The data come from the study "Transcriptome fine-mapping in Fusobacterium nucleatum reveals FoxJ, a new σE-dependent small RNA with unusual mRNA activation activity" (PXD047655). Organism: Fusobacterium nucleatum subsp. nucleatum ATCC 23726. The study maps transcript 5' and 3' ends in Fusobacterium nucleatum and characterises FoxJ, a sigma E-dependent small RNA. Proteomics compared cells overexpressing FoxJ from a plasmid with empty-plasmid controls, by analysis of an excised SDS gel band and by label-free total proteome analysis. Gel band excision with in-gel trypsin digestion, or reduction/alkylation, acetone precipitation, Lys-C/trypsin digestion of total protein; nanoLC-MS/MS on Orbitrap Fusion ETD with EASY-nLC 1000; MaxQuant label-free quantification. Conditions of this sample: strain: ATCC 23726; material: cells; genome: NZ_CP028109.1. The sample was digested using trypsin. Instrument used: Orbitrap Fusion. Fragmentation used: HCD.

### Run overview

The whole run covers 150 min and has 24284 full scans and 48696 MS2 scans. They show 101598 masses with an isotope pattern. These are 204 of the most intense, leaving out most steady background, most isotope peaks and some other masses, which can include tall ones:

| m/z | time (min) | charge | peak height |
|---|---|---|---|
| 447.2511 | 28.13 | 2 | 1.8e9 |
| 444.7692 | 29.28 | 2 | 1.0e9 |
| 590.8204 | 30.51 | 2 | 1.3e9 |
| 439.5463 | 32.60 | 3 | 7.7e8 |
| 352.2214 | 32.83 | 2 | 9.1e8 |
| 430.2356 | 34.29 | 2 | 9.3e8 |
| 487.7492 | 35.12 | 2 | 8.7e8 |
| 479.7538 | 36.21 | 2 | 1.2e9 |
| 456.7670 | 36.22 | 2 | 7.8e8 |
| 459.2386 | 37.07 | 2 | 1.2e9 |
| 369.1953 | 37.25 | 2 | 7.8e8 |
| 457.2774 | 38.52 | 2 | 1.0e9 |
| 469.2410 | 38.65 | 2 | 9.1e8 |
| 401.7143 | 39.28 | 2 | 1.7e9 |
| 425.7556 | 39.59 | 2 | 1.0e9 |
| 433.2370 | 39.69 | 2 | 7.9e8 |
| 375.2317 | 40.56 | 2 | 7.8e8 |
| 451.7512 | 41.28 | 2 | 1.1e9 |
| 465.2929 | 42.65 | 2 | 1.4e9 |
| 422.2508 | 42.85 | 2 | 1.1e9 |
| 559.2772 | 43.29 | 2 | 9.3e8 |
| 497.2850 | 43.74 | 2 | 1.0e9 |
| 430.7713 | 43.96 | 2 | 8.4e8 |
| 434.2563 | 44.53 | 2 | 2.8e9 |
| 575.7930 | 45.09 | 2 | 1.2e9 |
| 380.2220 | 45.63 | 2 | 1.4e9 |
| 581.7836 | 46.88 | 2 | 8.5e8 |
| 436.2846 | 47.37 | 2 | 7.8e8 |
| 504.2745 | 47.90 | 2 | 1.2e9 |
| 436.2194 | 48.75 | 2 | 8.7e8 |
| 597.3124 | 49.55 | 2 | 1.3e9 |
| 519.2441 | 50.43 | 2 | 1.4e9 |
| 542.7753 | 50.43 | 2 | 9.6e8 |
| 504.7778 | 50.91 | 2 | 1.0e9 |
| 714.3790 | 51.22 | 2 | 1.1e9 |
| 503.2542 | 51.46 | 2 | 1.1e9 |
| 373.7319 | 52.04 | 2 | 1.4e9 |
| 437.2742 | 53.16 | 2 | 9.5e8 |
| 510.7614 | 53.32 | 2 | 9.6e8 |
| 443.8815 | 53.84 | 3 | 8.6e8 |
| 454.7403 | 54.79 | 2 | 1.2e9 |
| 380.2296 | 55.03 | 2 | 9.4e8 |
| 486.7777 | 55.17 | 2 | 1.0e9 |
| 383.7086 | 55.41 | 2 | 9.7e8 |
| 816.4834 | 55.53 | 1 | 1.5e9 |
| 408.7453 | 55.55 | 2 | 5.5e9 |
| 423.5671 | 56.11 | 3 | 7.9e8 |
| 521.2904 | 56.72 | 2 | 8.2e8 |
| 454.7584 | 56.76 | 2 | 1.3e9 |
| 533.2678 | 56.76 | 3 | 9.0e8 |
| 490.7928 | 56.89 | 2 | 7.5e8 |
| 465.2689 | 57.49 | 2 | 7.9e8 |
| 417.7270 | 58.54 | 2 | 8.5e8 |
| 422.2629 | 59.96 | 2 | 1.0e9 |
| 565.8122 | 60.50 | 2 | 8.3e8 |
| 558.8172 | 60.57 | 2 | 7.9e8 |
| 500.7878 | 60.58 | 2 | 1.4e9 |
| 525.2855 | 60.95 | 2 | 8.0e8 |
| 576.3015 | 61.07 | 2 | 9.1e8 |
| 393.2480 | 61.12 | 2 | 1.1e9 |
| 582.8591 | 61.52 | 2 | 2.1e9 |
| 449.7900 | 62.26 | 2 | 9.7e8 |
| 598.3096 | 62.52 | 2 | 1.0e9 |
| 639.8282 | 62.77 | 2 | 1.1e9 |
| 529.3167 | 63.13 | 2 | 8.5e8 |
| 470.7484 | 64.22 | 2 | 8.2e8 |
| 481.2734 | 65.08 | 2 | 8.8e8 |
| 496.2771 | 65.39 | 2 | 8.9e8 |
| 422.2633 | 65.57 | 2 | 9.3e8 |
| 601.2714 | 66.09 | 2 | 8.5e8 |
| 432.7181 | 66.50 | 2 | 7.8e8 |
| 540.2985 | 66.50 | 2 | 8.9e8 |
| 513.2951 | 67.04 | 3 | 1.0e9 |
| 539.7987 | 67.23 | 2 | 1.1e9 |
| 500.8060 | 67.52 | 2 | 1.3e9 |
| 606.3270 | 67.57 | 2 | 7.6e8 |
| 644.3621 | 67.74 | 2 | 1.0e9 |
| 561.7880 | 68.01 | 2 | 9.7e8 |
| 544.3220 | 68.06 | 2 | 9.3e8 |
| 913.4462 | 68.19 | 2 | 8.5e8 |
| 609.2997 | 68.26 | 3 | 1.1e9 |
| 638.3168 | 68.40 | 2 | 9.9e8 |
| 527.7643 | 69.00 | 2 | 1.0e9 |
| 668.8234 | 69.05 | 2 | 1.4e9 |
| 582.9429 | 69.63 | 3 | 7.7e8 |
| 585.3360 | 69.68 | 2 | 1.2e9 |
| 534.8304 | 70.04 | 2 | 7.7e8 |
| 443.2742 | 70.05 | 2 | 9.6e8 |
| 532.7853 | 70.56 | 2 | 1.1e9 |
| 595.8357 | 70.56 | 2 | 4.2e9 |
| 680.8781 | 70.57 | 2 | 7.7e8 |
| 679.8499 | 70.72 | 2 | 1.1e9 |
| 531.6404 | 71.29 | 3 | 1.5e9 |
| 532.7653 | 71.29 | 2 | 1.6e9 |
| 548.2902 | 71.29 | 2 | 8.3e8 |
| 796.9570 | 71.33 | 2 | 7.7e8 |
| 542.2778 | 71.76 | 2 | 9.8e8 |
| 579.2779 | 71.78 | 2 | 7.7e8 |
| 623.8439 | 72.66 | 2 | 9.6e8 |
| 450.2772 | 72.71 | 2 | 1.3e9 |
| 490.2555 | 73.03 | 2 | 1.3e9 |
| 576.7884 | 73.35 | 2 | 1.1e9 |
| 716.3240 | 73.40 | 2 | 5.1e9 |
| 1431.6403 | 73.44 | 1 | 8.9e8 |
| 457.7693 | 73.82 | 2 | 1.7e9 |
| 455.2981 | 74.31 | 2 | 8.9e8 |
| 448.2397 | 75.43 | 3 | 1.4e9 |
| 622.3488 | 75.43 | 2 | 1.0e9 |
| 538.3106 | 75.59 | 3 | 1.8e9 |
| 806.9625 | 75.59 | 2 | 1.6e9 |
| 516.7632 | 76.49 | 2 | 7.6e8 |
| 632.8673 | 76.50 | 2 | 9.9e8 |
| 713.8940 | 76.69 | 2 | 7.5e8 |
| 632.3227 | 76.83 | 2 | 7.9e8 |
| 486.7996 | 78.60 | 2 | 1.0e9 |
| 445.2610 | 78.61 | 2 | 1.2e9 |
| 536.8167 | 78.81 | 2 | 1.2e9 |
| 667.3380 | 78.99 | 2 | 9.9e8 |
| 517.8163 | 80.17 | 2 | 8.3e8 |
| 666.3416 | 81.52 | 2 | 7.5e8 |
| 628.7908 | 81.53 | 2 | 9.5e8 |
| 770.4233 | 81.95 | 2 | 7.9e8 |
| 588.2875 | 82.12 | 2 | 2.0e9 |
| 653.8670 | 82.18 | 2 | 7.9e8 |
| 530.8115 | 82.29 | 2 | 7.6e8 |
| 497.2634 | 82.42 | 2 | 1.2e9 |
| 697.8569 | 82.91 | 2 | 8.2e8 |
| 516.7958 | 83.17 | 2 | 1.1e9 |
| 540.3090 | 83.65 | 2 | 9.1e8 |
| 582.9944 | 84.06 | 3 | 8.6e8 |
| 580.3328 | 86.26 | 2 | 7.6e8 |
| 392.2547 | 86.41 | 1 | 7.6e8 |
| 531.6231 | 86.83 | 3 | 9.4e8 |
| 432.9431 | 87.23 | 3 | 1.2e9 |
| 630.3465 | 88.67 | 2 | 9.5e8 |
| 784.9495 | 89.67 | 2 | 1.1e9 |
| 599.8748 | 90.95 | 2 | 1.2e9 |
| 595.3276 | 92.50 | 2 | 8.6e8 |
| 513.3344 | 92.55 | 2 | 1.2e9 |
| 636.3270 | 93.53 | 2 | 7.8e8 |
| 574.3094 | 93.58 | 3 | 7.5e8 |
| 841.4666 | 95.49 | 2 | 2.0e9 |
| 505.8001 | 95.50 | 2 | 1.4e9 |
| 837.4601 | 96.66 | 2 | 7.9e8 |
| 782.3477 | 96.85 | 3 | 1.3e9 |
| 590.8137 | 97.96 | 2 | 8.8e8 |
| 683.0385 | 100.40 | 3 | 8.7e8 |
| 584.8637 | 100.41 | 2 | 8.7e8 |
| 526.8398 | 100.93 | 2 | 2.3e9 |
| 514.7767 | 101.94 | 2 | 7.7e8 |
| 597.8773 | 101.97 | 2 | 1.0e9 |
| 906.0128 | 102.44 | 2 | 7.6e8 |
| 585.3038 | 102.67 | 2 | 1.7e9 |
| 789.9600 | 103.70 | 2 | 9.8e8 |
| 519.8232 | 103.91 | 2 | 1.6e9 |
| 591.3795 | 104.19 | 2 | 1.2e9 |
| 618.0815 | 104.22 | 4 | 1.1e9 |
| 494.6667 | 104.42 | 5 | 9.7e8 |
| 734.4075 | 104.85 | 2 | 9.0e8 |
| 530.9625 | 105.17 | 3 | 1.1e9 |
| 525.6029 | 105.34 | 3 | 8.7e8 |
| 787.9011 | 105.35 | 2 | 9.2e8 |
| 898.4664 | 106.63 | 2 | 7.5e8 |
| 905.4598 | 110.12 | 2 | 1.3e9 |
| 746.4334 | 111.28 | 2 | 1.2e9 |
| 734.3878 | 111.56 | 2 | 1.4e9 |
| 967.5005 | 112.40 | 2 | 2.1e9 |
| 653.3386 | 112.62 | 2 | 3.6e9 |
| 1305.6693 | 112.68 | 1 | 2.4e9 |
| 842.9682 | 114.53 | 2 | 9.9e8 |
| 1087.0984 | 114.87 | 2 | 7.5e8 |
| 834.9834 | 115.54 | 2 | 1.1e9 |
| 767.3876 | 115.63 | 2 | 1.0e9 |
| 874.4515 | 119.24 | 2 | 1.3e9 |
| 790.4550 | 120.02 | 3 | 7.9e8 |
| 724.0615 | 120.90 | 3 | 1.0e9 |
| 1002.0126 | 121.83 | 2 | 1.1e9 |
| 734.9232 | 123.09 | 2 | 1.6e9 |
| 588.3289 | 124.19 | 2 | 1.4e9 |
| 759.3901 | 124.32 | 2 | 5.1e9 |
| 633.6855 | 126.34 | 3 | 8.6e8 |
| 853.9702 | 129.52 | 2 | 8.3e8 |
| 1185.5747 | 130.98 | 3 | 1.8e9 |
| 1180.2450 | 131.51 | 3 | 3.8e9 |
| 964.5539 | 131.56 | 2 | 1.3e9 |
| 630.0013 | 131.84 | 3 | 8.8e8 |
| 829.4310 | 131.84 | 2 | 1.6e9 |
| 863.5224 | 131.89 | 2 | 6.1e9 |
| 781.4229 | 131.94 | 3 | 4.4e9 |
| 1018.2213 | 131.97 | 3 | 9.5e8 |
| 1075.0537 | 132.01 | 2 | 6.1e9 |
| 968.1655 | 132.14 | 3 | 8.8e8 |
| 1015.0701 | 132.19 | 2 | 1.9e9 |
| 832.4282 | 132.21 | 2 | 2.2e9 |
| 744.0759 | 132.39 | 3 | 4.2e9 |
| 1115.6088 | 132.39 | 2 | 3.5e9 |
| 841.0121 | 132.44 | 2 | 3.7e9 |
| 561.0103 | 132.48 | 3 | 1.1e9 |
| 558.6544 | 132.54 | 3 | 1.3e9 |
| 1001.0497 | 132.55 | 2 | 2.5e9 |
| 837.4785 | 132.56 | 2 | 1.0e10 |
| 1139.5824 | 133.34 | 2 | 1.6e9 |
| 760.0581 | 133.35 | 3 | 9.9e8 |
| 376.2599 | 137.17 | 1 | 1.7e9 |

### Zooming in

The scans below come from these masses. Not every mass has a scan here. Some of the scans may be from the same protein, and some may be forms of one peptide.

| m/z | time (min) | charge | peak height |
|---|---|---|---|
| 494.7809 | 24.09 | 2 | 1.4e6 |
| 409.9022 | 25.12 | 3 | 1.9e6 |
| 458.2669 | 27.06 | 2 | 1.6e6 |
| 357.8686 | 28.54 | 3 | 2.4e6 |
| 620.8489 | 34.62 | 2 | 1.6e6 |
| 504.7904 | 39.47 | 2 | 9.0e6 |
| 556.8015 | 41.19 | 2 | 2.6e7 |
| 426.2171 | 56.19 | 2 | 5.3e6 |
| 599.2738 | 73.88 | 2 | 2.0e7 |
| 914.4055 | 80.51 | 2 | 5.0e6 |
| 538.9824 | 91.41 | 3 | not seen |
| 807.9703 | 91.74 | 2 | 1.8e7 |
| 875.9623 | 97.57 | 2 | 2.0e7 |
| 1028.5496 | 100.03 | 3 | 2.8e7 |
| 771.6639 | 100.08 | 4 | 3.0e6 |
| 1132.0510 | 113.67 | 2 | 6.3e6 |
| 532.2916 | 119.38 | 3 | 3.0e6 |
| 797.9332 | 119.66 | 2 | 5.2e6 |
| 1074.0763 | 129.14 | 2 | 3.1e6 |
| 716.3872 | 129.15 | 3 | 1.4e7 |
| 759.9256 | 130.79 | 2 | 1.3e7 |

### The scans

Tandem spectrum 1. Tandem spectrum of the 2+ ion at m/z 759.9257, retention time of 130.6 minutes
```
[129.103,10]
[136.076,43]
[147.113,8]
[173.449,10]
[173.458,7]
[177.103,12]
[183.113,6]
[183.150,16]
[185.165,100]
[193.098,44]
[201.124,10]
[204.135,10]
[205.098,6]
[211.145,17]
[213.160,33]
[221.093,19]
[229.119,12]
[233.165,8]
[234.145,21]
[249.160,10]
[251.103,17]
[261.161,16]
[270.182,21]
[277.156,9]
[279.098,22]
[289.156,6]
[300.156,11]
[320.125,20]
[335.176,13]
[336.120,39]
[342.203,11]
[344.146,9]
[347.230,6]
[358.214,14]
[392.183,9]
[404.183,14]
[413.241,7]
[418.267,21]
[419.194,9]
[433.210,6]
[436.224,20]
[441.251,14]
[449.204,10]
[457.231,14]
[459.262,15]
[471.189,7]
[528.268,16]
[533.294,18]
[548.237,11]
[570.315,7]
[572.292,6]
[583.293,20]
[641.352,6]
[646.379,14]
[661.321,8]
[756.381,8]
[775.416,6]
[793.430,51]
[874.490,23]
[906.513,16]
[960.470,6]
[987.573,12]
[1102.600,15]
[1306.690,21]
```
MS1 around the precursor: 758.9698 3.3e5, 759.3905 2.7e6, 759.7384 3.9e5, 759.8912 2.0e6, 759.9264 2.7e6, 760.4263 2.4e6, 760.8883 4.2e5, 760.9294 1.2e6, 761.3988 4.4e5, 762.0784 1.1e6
Fragment annotation: 129.103 -> y1-H2O | 147.113 -> y1 | 185.165 -> a2 | 213.160 -> b2 | 234.145 -> y2 | 270.182 -> b3 | 300.156 -> int LDA | 320.125 -> int GFD | 342.203 -> int IDL | 344.146 -> int DID | 347.230 -> y3 | 413.241 -> int LLDA | 418.267 -> y4 | 419.194 -> int VGFD | 433.210 -> int GFDI | 457.231 -> int DIDL | 533.294 -> y5 | 646.379 -> y6 | 874.490 -> y8 | 987.573 -> y9 | 1102.600 -> y10 | 1306.690 -> y12
Match: IVGFDIDLLDAISK
Assignment confidence: secure, 99%
Competing matches: nothing close

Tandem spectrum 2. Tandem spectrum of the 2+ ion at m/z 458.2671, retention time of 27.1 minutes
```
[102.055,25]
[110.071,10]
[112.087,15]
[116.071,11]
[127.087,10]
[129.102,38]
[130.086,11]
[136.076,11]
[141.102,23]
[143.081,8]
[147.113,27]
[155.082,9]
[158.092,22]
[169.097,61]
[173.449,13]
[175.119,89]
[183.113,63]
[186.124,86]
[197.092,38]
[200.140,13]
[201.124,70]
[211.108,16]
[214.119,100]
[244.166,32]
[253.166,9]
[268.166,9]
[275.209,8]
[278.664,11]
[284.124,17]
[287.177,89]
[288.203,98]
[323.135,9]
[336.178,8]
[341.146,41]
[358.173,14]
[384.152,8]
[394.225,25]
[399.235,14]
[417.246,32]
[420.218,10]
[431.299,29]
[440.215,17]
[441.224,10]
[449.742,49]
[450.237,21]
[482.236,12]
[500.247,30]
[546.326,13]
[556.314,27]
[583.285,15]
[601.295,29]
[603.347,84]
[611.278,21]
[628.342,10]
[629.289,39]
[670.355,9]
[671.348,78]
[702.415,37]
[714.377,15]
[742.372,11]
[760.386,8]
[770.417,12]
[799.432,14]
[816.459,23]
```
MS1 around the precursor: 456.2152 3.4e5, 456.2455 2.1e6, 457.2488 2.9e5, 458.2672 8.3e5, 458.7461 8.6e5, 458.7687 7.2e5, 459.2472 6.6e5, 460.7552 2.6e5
Fragment annotation: 129.102 -> y1-H2O | 130.086 -> y1-NH3 | 147.113 -> y1 | 186.124 -> a2 | 197.092 -> b2-NH3 | 214.119 -> b2 | 358.173 -> int GDK(cam) | 431.299 -> y3 | 546.326 -> y4 | 603.347 -> y5 | 670.355 -> b6 | 702.415 -> y6 | 799.432 -> y7-NH3 | 816.459 -> y7
Match: VNVGDK(cam)VK
Assignment confidence: favoured, 75%
Competing matches: nothing close

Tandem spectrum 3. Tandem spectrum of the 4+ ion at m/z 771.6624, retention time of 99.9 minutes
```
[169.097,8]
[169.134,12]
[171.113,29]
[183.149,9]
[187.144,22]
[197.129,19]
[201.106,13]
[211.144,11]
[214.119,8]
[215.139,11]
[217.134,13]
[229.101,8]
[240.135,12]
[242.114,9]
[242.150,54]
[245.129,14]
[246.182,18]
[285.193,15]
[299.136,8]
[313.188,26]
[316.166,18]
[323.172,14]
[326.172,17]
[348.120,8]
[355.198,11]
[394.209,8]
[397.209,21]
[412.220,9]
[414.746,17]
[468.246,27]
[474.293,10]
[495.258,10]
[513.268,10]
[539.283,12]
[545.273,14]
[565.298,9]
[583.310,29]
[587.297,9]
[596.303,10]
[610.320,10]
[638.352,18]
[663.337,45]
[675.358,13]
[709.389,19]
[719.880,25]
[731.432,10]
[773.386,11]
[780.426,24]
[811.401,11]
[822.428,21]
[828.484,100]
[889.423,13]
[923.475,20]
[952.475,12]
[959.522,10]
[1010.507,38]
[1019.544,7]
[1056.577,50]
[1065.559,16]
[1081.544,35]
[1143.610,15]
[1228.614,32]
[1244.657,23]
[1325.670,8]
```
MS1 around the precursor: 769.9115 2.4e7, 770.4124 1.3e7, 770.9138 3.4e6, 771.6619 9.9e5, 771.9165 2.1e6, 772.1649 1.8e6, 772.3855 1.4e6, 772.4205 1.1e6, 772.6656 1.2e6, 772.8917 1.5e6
Fragment annotation: 171.113 -> b2 | 214.119 -> int AAA | 240.135 -> int AAP | 242.114 -> int PGS | 242.150 -> b3 | 246.182 -> y2 | 285.193 -> a4 | 313.188 -> b4 | 326.172 -> int PVE | 355.198 -> int PGSI | 397.209 -> int APVE | 414.746 -> y8++ | 468.246 -> int PVEAA | 474.293 -> y4 | 583.310 -> int PGSILD | 638.352 -> b7 | 709.389 -> b8 | 731.432 -> y7 | 780.426 -> b9 | 828.484 -> y8 | 959.522 -> y9 | 1056.577 -> y10 | 1143.610 -> y11 | 1244.657 -> y12
Match: VAAAPVEAAP(ox)AATATTGGTTITSPMPGSILDVK via the M+1 peak
Assignment confidence: probable, 90%
Competing matches: nothing close

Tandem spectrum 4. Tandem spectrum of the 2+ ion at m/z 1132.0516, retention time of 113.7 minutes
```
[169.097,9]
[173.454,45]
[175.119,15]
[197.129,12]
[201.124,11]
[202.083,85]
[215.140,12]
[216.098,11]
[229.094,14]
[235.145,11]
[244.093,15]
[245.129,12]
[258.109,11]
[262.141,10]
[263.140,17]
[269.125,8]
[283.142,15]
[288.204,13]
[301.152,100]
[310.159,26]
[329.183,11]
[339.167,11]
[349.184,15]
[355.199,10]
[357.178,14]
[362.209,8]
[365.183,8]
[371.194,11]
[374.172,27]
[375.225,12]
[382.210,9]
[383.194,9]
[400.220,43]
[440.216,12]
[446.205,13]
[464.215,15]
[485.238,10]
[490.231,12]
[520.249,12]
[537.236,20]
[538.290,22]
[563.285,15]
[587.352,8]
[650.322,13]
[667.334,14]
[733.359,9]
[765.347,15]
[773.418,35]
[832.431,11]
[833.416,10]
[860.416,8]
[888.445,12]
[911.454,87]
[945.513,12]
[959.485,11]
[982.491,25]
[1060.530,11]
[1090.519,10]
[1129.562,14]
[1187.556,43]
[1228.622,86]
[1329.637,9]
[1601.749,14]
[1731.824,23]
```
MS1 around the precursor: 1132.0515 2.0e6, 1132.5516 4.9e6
Fragment annotation: 202.083 -> b2 | 262.141 -> y2 | 283.142 -> b3-H2O | 301.152 -> b3 | 362.209 -> int VVY | 374.172 -> int PFE | 375.225 -> y3 | 382.210 -> b4-H2O | 383.194 -> b4-NH3 | 400.220 -> b4 | 537.236 -> int PFEY | 538.290 -> y4 | 563.285 -> b5 | 650.322 -> int PFEYL | 667.334 -> y5 | 765.347 -> int PFEYLD | 911.454 -> y7 | 982.491 -> y8 | 1129.562 -> y9 | 1329.637 -> y11 | 1601.749 -> y14
Match: SNVVYVGTNAEFAPFEYLDK
Assignment confidence: secure, 99%
Competing matches: nothing close

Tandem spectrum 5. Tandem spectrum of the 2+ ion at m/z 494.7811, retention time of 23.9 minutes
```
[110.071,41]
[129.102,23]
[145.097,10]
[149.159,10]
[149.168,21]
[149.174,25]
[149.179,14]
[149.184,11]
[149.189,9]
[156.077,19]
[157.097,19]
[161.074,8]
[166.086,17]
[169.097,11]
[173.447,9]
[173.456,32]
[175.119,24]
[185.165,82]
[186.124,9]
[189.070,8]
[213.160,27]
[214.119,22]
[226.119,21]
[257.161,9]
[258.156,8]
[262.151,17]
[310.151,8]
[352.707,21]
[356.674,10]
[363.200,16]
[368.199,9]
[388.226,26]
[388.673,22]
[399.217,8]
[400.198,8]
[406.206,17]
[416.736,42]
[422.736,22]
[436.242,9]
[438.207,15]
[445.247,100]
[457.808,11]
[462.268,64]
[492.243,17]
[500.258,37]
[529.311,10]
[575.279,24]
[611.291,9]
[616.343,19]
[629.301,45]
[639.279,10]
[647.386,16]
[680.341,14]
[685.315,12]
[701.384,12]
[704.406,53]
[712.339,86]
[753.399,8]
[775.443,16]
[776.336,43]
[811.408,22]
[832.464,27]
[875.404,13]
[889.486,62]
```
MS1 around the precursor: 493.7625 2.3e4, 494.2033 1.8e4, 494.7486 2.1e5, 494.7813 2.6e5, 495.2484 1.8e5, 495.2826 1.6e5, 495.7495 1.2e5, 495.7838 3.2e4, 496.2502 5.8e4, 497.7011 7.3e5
Fragment annotation: 129.102 -> a2 | 157.097 -> b2 | 175.119 -> y1 | 186.124 -> a3 | 214.119 -> b3 | 262.151 -> y2 | 352.707 -> y6++ | 388.226 -> y7++ | 416.736 -> y8++ | 436.242 -> y9-H2O++ | 445.247 -> y9++ | 462.268 -> y4 | 647.386 -> y5 | 704.406 -> y6 | 775.443 -> y7 | 832.464 -> y8 | 889.486 -> y9
Match: VGGAGK(cam)SLSR
Assignment confidence: probable, 90%
Competing matches: nothing close

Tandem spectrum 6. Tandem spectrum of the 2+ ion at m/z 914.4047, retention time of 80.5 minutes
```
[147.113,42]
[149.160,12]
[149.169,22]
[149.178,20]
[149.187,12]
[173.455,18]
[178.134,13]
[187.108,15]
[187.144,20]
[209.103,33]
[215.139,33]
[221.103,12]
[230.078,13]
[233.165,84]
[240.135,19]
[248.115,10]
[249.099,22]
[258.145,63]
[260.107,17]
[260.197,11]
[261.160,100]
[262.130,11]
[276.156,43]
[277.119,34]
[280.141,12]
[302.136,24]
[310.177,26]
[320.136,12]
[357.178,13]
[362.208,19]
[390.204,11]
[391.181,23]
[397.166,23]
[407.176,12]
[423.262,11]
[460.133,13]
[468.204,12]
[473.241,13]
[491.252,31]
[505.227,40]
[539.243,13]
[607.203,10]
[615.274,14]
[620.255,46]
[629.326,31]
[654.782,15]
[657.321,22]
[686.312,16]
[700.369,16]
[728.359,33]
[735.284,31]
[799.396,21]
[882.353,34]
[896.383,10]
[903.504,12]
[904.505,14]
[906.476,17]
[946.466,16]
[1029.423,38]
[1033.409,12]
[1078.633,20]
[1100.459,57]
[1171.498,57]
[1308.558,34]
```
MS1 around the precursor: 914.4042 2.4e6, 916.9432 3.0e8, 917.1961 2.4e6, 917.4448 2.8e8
Fragment annotation: 147.113 -> y1 | 209.103 -> int HA | 230.078 -> int DN | 233.165 -> a2 | 258.145 -> y2-H2O | 260.107 -> int MQ | 261.160 -> b2 | 276.156 -> y2 | 280.141 -> int HAA | 391.181 -> y3 | 397.166 -> int MQH | 407.176 -> int FMQ | 460.133 -> int DDND | 468.204 -> int MQHA | 505.227 -> y4 | 620.255 -> y5 | 629.326 -> a5 | 654.782 -> y11++ | 657.321 -> b5 | 700.369 -> a6 | 728.359 -> b6 | 735.284 -> y6 | 799.396 -> b7 | 882.353 -> y7 | 946.466 -> b8 | 1029.423 -> y8 | 1100.459 -> y9 | 1171.498 -> y10 | 1308.558 -> y11
Match: IFMQHAAFFDDNDEK
Assignment confidence: secure, 99%
Competing matches: nothing close

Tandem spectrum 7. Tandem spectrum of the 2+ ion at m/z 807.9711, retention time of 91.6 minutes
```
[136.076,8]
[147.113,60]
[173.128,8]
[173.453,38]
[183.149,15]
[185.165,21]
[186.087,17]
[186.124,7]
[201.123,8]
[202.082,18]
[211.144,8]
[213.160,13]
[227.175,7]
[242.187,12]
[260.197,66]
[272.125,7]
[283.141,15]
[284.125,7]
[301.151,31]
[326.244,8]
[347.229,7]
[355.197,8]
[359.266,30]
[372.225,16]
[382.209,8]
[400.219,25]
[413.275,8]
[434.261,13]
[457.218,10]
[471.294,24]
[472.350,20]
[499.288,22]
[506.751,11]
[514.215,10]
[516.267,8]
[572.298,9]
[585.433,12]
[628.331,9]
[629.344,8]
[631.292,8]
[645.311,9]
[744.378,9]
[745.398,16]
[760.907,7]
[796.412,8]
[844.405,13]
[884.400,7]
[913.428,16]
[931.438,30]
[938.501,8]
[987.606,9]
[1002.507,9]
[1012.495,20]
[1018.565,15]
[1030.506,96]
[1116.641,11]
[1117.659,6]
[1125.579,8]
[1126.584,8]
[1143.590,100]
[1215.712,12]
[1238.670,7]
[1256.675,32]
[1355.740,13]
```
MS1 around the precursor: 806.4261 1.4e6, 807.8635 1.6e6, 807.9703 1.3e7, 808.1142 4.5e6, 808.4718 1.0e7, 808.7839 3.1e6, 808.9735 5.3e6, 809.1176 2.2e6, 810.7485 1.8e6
Fragment annotation: 147.113 -> y1 | 185.165 -> int VL-CO | 186.124 -> b2 | 213.160 -> int VL | 227.175 -> int LI | 242.187 -> y2-H2O | 260.197 -> y2 | 272.125 -> int GDV | 283.141 -> b3-H2O | 284.125 -> b3-NH3 | 301.151 -> b3 | 326.244 -> int VLI | 359.266 -> y3 | 372.225 -> a4 | 382.209 -> b4-H2O | 400.219 -> b4 | 413.275 -> int SVLI | 457.218 -> b9-H2O++ | 471.294 -> a5 | 472.350 -> y4 | 499.288 -> b5 | 506.751 -> b10-H2O++ | 572.298 -> b11++ | 585.433 -> y5 | 628.331 -> b6 | 844.405 -> b8 | 913.428 -> b9-H2O | 931.438 -> b9 | 987.606 -> y9 | 1002.507 -> a10 | 1012.495 -> b10-H2O | 1030.506 -> b10 | 1125.579 -> b11-H2O | 1126.584 -> b11-H2O M+1 | 1143.590 -> b11 | 1215.712 -> y11 | 1238.670 -> b12-H2O | 1256.675 -> b12 | 1355.740 -> b13
Match: KGDVVETDSVLIVLK
Assignment confidence: secure, 99%
Competing matches: nothing close

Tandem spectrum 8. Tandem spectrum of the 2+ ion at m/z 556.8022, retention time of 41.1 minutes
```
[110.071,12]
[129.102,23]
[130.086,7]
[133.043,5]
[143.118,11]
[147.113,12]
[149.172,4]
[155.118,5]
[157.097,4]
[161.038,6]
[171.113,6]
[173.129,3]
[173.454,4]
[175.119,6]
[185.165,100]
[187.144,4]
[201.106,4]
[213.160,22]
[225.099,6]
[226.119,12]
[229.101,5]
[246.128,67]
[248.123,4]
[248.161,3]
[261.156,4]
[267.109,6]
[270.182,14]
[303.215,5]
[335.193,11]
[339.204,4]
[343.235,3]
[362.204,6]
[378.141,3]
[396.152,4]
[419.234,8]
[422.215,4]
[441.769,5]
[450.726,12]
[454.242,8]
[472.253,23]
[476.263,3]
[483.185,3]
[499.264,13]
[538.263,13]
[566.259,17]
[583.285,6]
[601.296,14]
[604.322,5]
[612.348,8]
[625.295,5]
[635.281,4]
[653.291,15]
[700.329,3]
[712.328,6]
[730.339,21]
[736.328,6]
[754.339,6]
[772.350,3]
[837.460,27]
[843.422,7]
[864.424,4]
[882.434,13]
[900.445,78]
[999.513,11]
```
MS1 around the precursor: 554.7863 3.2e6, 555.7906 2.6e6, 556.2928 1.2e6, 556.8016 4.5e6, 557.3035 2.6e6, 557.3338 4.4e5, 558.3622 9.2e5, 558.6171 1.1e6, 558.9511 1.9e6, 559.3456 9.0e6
Fragment annotation: 110.071 -> Imm-H | 129.102 -> y1-H2O | 130.086 -> y1-NH3 | 143.118 -> int GL-CO | 147.113 -> y1 | 157.097 -> int VG | 171.113 -> int GL | 185.165 -> a2 | 213.160 -> b2 | 225.099 -> int HS | 248.161 -> y2 | 267.109 -> int EH | 270.182 -> b3 | 335.193 -> y3 | 378.141 -> int EEH-H2O | 396.152 -> int EEH | 422.215 -> y7++ | 450.726 -> y8++ | 454.242 -> y4-H2O | 472.253 -> y4 | 483.185 -> int EEHS | 583.285 -> y5-H2O | 601.296 -> y5 | 712.328 -> y6-H2O | 730.339 -> y6 | 843.422 -> y7 | 882.434 -> y8-H2O | 900.445 -> y8 | 999.513 -> y9
Match: LVGLEEHSTK
Assignment confidence: secure, 99%
Competing matches: nothing close
Likely co-fragmented peptide: C(cam)IPQIHGASK (2+), giving 362.204 -> y4 | 499.264 -> y5 | 612.348 -> y6 | 837.460 -> y8

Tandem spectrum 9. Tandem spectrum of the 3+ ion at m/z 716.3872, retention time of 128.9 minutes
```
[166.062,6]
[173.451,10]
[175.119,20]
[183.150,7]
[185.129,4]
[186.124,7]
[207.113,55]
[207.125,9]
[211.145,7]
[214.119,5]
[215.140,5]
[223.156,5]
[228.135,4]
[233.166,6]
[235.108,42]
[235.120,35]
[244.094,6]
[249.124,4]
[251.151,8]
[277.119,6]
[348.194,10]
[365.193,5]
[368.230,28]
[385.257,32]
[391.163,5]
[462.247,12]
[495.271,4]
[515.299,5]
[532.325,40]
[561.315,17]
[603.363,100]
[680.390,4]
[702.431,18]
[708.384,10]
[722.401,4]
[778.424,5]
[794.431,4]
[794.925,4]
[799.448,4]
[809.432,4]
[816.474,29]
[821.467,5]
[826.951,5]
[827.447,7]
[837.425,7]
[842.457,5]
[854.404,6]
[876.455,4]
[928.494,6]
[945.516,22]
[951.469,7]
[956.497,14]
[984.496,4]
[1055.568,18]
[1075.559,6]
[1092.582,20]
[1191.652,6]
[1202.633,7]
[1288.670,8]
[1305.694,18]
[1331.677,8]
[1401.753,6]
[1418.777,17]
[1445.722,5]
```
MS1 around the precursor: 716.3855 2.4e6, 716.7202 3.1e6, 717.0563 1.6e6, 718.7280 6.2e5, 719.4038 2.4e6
Fragment annotation: 175.119 -> y1 | 183.150 -> int PL-CO | 185.129 -> int AL | 186.124 -> int NV-CO | 207.113 -> a2 | 207.125 -> int PH-CO | 211.145 -> int PL | 214.119 -> int NV | 223.156 -> int HL-CO | 228.135 -> int LN | 235.108 -> b2 | 235.120 -> int PH | 244.094 -> int EN | 249.124 -> int FE-CO | 251.151 -> int HL | 277.119 -> int FE | 348.194 -> b3 | 365.193 -> b6++ | 368.230 -> y3-NH3 | 385.257 -> y3 | 391.163 -> int FEN | 462.247 -> int PHLN | 495.271 -> int LFPH | 515.299 -> y4-NH3 | 532.325 -> y4 | 561.315 -> int PHLNV | 603.363 -> y5 | 702.431 -> y6 | 708.384 -> int PHLNVF | 778.424 -> y13++ | 799.448 -> y7-NH3 | 816.474 -> y7 | 826.951 -> y14++ | 827.447 -> y14++ M+1 | 842.457 -> b7 | 928.494 -> y8-NH3 | 945.516 -> y8 | 956.497 -> b8 | 1055.568 -> b9 | 1075.559 -> y9-NH3 | 1092.582 -> y9 | 1191.652 -> y10 | 1202.633 -> b10 | 1288.670 -> y11-NH3 | 1305.694 -> y11 | 1331.677 -> b11 | 1401.753 -> y12-NH3 | 1418.777 -> y12 | 1445.722 -> b12
Match: YALFPHLNVFENVAFPLR
Assignment confidence: secure, 99%
Competing matches: nothing close

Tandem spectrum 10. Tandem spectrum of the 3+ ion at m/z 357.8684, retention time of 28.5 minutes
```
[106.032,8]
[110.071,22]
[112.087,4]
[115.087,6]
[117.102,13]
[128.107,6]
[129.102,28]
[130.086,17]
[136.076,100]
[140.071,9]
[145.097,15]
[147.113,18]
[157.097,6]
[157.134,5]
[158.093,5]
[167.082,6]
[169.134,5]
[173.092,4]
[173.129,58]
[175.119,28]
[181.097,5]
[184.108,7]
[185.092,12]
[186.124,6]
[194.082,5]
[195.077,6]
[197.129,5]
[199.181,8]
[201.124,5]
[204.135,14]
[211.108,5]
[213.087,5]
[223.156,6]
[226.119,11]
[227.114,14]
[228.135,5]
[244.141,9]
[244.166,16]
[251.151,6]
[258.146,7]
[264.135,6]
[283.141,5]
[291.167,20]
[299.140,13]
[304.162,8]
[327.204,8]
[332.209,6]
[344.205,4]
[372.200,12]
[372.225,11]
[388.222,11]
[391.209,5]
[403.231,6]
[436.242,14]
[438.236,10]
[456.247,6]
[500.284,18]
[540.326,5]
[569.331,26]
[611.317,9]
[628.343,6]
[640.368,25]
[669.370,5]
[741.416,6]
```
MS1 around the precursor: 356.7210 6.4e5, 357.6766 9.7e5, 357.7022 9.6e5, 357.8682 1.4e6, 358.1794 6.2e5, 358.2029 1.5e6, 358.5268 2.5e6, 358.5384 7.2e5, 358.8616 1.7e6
Fragment annotation: 112.087 -> Imm-R-NH3 | 158.093 -> y1-NH3 | 173.129 -> a2 | 175.119 -> y1 | 201.124 -> b2 | 304.162 -> y2 | 372.200 -> int SRQ | 403.231 -> y3 | 436.242 -> y7++ | 500.284 -> y4 | 611.317 -> y5-NH3 | 628.343 -> y5 | 669.370 -> b6
Match: SLSRQPVER
Assignment confidence: secure, 99%
Competing matches: nothing close

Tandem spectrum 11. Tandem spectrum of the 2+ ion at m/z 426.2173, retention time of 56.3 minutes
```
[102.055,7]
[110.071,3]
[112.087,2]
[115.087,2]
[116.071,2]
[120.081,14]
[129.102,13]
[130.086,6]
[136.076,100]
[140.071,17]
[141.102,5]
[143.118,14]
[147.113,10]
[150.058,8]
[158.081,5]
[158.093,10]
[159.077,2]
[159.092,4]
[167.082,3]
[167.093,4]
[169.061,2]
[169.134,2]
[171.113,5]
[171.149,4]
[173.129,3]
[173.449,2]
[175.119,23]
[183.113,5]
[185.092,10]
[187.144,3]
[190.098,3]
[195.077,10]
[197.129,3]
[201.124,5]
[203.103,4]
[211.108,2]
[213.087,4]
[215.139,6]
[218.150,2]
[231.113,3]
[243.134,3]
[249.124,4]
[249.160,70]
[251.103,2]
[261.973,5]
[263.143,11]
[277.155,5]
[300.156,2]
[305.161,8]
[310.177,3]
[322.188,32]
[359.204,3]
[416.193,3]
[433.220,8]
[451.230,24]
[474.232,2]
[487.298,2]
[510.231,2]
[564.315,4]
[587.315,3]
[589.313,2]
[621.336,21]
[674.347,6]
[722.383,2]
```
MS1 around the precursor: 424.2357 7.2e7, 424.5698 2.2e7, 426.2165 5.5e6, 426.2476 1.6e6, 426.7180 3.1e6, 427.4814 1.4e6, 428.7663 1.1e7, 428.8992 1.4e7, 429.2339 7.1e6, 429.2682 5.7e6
Fragment annotation: 102.055 -> a1 | 112.087 -> Imm-R-NH3 | 120.081 -> Imm-F | 158.093 -> y1-NH3 | 175.119 -> y1 | 203.103 -> a2 | 213.087 -> b2-H2O | 300.156 -> int GLE | 305.161 -> y2-NH3 | 322.188 -> y2 | 433.220 -> y3-H2O | 451.230 -> y3 | 564.315 -> y4 | 621.336 -> y5 | 722.383 -> y6
Match: ETGLEFR
Assignment confidence: secure, 99%
Competing matches: nothing close

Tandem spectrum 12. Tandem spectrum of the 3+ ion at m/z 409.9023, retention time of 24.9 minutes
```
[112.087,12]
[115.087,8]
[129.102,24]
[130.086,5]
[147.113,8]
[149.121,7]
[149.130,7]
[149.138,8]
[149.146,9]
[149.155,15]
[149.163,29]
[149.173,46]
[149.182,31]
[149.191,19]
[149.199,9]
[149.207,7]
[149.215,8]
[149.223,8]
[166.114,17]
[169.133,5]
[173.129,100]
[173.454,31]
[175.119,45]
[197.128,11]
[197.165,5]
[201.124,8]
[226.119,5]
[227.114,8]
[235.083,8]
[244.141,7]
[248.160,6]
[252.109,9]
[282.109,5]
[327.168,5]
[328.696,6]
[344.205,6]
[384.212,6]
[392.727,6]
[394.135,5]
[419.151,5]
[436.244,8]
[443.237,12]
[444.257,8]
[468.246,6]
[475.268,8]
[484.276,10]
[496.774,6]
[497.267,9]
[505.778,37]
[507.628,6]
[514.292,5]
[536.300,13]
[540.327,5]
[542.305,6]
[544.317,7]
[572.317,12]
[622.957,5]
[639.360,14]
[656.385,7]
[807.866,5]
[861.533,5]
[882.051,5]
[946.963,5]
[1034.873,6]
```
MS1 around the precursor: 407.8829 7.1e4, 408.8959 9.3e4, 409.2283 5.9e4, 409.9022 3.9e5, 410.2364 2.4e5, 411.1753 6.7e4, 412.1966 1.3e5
Against scan 10, the neutral mass is about 156.10 Da heavier. Shared peaks include scan 10's b2 and y1. Moved by the same mass, divided by the ion's charge: scan 10's y4 to 656.385 (y5 here), y7++ to 514.292 (y8++ here).
Fragment annotation: 112.087 -> Imm-R-NH3 | 166.114 -> y2++ | 173.129 -> a2 | 175.119 -> y1 | 201.124 -> b2 | 328.696 -> y5++ | 384.212 -> y6-NH3++ | 392.727 -> y6++ | 443.237 -> y3-NH3 | 444.257 -> b4 | 505.778 -> y8-NH3++ | 514.292 -> y8++ | 542.305 -> y4-NH3 | 544.317 -> a5 | 572.317 -> b5 | 639.360 -> y5-NH3 | 656.385 -> y5
Match: SLSRQPVERR
Assignment confidence: secure, 99%
Competing matches: nothing close

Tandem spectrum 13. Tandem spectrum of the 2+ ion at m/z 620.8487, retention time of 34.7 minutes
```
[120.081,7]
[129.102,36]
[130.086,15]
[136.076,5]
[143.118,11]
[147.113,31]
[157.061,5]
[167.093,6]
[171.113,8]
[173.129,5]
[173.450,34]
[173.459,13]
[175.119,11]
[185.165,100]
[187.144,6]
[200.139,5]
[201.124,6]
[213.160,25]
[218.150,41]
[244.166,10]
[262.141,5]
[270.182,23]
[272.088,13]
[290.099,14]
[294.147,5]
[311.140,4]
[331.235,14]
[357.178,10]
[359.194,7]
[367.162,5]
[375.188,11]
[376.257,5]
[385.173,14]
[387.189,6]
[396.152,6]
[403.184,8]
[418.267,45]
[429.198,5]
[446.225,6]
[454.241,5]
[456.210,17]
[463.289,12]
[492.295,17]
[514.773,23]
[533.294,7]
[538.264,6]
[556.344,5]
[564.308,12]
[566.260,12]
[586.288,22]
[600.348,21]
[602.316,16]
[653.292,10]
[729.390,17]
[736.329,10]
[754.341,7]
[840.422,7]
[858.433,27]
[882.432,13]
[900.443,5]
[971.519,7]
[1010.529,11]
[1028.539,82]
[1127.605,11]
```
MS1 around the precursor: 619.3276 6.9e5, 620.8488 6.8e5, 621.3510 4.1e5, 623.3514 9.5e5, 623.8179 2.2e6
Against scan 8, this peptide measures about 128.09 Da heavier. The peaks in common include scan 8's b2, b3 and y1. Shifted by that mass: scan 8's y2 to 376.257 (y3 here), y3 to 463.289 (y4 here), y4 to 600.348 (y5 here), y5 to 729.390 (y6 here), y6 to 858.433 (y7 here).
Fragment annotation: 129.102 -> y1-H2O | 130.086 -> y1-NH3 | 143.118 -> int GL-CO | 147.113 -> y1 | 171.113 -> int GL | 185.165 -> a2 | 213.160 -> b2 | 270.182 -> b3 | 376.257 -> y3 | 396.152 -> int EEH | 429.198 -> int GLEE | 454.241 -> int HSTK | 463.289 -> y4 | 514.773 -> y9++ | 564.308 -> y10++ | 600.348 -> y5 | 729.390 -> y6 | 840.422 -> y7-H2O | 858.433 -> y7 | 971.519 -> y8 | 1010.529 -> y9-H2O | 1028.539 -> y9 | 1127.605 -> y10
Match: LVGLEEHSTKK
Assignment confidence: secure, 99%
Competing matches: nothing close

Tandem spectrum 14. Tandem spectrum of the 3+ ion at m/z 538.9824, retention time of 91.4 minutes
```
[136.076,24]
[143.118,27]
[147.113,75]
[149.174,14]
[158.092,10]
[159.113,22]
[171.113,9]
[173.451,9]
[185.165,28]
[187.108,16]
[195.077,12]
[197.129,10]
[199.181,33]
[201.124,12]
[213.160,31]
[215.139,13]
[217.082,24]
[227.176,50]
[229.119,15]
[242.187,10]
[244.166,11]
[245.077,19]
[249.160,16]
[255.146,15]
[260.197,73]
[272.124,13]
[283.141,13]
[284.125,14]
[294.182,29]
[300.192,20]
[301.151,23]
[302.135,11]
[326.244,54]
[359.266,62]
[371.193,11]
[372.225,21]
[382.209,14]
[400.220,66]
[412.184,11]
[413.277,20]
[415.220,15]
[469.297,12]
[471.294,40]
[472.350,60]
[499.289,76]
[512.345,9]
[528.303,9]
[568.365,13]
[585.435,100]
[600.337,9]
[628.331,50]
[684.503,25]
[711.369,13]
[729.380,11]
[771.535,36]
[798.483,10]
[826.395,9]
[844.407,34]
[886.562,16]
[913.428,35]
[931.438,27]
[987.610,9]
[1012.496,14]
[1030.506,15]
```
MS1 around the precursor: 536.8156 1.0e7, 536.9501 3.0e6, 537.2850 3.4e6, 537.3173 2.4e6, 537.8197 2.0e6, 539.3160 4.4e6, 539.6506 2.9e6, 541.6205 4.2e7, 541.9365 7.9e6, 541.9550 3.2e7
Same neutral mass as scan 7, at another charge and at about the same time. Recurring here: scan 7's b9, b10, y1, y2, y3, y4, y5 and y9.
Fragment annotation: 147.113 -> y1 | 159.113 -> int SV-CO | 185.165 -> int VL-CO | 187.108 -> int SV | 199.181 -> int LI-CO | 201.124 -> int VE-CO | 213.160 -> int VL | 217.082 -> int TD | 227.176 -> int LI | 229.119 -> int VE | 242.187 -> y2-H2O | 260.197 -> y2 | 272.124 -> int GDV | 283.141 -> b3-H2O | 284.125 -> b3-NH3 | 300.192 -> int SVL | 301.151 -> b3 | 302.135 -> int DSV | 326.244 -> int VLI | 359.266 -> y3 | 371.193 -> int GDVV | 372.225 -> a4 | 382.209 -> b4-H2O | 400.220 -> b4 | 413.277 -> int SVLI | 415.220 -> int DSVL | 471.294 -> a5 | 472.350 -> y4 | 499.289 -> b5 | 585.435 -> y5 | 600.337 -> a6 | 628.331 -> b6 | 684.503 -> y6 | 711.369 -> b7-H2O | 729.380 -> b7 | 771.535 -> y7 | 826.395 -> b8-H2O | 844.407 -> b8 | 886.562 -> y8 | 913.428 -> b9-H2O | 931.438 -> b9 | 987.610 -> y9 | 1012.496 -> b10-H2O | 1030.506 -> b10
Match: KGDVVETDSVLIVLK
Assignment confidence: secure, 99%
Competing matches: nothing close

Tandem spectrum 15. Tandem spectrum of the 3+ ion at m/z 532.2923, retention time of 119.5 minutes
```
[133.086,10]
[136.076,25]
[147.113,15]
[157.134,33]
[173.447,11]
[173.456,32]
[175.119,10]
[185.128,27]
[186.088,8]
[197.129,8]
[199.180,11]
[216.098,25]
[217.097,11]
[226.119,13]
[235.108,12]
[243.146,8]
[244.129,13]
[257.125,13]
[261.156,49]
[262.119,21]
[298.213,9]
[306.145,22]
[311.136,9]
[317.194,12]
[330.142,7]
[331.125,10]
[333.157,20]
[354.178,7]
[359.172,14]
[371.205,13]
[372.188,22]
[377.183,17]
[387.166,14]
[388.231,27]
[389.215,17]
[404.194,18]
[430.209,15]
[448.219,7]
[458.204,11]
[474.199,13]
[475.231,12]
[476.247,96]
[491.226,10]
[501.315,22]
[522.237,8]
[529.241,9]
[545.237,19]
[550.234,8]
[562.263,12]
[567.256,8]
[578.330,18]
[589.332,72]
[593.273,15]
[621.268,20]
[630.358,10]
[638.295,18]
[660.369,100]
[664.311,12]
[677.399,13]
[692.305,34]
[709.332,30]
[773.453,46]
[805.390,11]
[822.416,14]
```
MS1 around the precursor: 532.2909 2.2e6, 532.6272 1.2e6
Fragment annotation: 136.076 -> Imm-Y | 147.113 -> y1 | 157.134 -> int AI-CO | 185.128 -> int AI | 186.088 -> int NA | 216.098 -> int SQ | 235.108 -> int AY | 243.146 -> y2-H2O | 244.129 -> y2-NH3 | 257.125 -> int NAA | 261.156 -> y2 | 262.119 -> b2 | 298.213 -> int AIL | 306.145 -> int AAY | 330.142 -> int SQN | 333.157 -> b3 | 371.205 -> y3-H2O | 372.188 -> y3-NH3 | 377.183 -> int AAYA | 387.166 -> b4-NH3 | 389.215 -> y3 | 404.194 -> b4 | 476.247 -> y4 | 550.234 -> b5-NH3 | 567.256 -> b5 | 589.332 -> y5 | 621.268 -> b6-NH3 | 638.295 -> b6 | 660.369 -> y6 | 692.305 -> b7-NH3 | 709.332 -> b7 | 773.453 -> y7 | 805.390 -> b8-NH3 | 822.416 -> b8
Match: FNAAYAAILALSQNK
Assignment confidence: secure, 98%
Competing matches: nothing close
Likely co-fragmented peptide: VVLHEVLTAELAAAR (3+), giving 175.119 -> y1 | 317.194 -> y3 | 388.231 -> y4 | 501.315 -> y5 | 578.330 -> b5 | 630.358 -> y6 | 677.399 -> b6

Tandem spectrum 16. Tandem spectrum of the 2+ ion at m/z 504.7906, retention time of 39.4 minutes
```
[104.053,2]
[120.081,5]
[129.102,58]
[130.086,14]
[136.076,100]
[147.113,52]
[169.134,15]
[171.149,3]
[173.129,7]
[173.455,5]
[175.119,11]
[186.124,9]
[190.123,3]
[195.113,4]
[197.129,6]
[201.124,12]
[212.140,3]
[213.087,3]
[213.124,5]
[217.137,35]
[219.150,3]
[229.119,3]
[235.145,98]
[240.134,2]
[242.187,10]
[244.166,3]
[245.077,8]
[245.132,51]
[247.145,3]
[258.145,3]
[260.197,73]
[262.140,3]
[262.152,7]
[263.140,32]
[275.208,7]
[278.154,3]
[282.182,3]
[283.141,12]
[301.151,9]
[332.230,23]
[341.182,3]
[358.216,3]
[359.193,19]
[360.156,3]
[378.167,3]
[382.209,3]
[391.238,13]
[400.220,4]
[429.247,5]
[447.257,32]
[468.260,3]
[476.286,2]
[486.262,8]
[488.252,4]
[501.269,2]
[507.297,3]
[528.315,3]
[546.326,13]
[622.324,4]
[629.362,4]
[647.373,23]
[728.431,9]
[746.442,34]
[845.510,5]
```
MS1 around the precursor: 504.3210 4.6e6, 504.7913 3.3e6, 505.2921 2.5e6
Fragment annotation: 129.102 -> y1-H2O | 130.086 -> y1-NH3 | 136.076 -> Imm-Y | 147.113 -> y1 | 173.129 -> int VT-CO | 186.124 -> int GK | 201.124 -> int VT | 235.145 -> a2 | 245.132 -> b2-H2O | 263.140 -> b2 | 275.208 -> y2 | 301.151 -> int N(deam)GK | 332.230 -> y3 | 400.220 -> int VN(deam)GK | 429.247 -> y4-H2O | 447.257 -> y4 | 546.326 -> y5 | 629.362 -> y6-H2O | 647.373 -> y6 | 728.431 -> y7-H2O | 746.442 -> y7 | 845.510 -> y8
Match: YVVTVN(deam)GKK
Assignment confidence: secure, 99%
Competing matches: nothing close

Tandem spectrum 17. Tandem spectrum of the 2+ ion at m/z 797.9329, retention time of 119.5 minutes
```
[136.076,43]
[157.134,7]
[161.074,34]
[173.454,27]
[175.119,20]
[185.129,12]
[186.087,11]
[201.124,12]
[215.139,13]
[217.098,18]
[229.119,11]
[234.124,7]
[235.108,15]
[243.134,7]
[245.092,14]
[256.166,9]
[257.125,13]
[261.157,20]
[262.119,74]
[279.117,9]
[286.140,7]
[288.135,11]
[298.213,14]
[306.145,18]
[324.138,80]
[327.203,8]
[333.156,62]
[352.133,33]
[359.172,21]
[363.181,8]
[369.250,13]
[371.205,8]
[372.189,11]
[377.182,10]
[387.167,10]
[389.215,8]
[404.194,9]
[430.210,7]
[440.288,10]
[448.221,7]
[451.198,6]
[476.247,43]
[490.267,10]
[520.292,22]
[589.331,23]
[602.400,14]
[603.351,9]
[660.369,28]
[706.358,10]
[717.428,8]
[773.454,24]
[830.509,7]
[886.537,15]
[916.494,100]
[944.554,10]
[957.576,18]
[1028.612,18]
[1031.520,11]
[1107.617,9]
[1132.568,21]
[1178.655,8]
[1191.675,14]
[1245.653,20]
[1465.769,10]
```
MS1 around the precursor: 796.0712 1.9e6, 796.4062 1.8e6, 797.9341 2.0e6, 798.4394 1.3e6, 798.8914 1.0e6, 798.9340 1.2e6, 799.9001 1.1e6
Same neutral mass as scan 15, at another charge and at about the same time. Recurring here: scan 15's b3, b4, y2, y3, y4, y5, y6 and y7.
Fragment annotation: 136.076 -> Imm-Y | 234.124 -> a2 | 245.092 -> b2-NH3 | 256.166 -> int AAI | 257.125 -> int NAA | 261.157 -> y2 | 262.119 -> b2 | 298.213 -> int AIL | 306.145 -> int AAY | 333.156 -> b3 | 369.250 -> int AAIL | 371.205 -> y3-H2O | 372.189 -> y3-NH3 | 377.182 -> int AAYA | 387.167 -> b4-NH3 | 389.215 -> y3 | 404.194 -> b4 | 476.247 -> y4 | 589.331 -> y5 | 660.369 -> y6 | 773.454 -> y7 | 886.537 -> y8 | 957.576 -> y9 | 1028.612 -> y10 | 1191.675 -> y11
Match: FNAAYAAILALSQNK
Assignment confidence: secure, 99%
Competing matches: nothing close

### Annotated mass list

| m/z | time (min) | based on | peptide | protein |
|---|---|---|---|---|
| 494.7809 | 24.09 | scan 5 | VGGAGK(cam)SLSR | Putative glutaconyl-CoA decarboxylase subunit gamma (D5RC27) |
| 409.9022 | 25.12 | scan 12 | SLSRQPVERR | Putative glutaconyl-CoA decarboxylase subunit gamma (D5RC27) |
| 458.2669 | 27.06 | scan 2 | VNVGDK(cam)VK (uncertain) | Putative glutaconyl-CoA decarboxylase subunit gamma (D5RC27), if the peptide is right |
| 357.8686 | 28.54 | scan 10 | SLSRQPVER | Putative glutaconyl-CoA decarboxylase subunit gamma (D5RC27) |
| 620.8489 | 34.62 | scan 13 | LVGLEEHSTKK | potA |
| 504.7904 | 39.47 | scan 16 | YVVTVN(deam)GKK | Putative glutaconyl-CoA decarboxylase subunit gamma (D5RC27) |
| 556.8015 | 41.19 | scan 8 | LVGLEEHSTK | potA |
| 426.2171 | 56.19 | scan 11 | ETGLEFR | cjaC |
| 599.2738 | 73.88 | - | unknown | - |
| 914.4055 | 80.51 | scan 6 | IFMQHAAFFDDNDEK | potA |
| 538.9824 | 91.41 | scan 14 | KGDVVETDSVLIVLK | Putative glutaconyl-CoA decarboxylase subunit gamma (D5RC27) |
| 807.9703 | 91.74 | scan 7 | KGDVVETDSVLIVLK | Putative glutaconyl-CoA decarboxylase subunit gamma (D5RC27) |
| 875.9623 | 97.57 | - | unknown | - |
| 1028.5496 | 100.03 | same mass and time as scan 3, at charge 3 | VAAAPVEAAP(ox)AATATTGGTTITSPMPGSILDVK via the M+1 peak | Putative glutaconyl-CoA decarboxylase subunit gamma (D5RC27) |
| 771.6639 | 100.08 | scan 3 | VAAAPVEAAP(ox)AATATTGGTTITSPMPGSILDVK via the M+1 peak | Putative glutaconyl-CoA decarboxylase subunit gamma (D5RC27) |
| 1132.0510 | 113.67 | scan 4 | SNVVYVGTNAEFAPFEYLDK | cjaC |
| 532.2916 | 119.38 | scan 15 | FNAAYAAILALSQNK | cjaC |
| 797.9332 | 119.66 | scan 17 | FNAAYAAILALSQNK | cjaC |
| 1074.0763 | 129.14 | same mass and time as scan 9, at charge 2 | YALFPHLNVFENVAFPLR | potA |
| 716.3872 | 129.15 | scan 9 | YALFPHLNVFENVAFPLR | potA |
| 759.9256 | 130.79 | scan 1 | IVGFDIDLLDAISK | cjaC |

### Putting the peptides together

- Scans 1, 4, 11, 15 and 17: 4 peptides of ABC transporter, substrate-binding protein, family 3 (cjaC, D5RDT5). These scans cover residues 25-44, 47-67 and 158-172 of its 242 residues.
- Scans 3, 5, 7, 10, 12, 14 and 16: 6 peptides of Putative glutaconyl-CoA decarboxylase subunit gamma (HMPREF0397_0762, D5RC27). These scans cover residues 3-11, 19-34, 48-80 and 120-134 of its 134 residues. Scan 2 may belong here too.
- Scans 6, 8, 9 and 13: 4 peptides of Spermidine/putrescine import ATP-binding protein PotA (potA, Q8RI39). These scans cover residues 86-103, 122-132 and 335-349 of its 376 residues.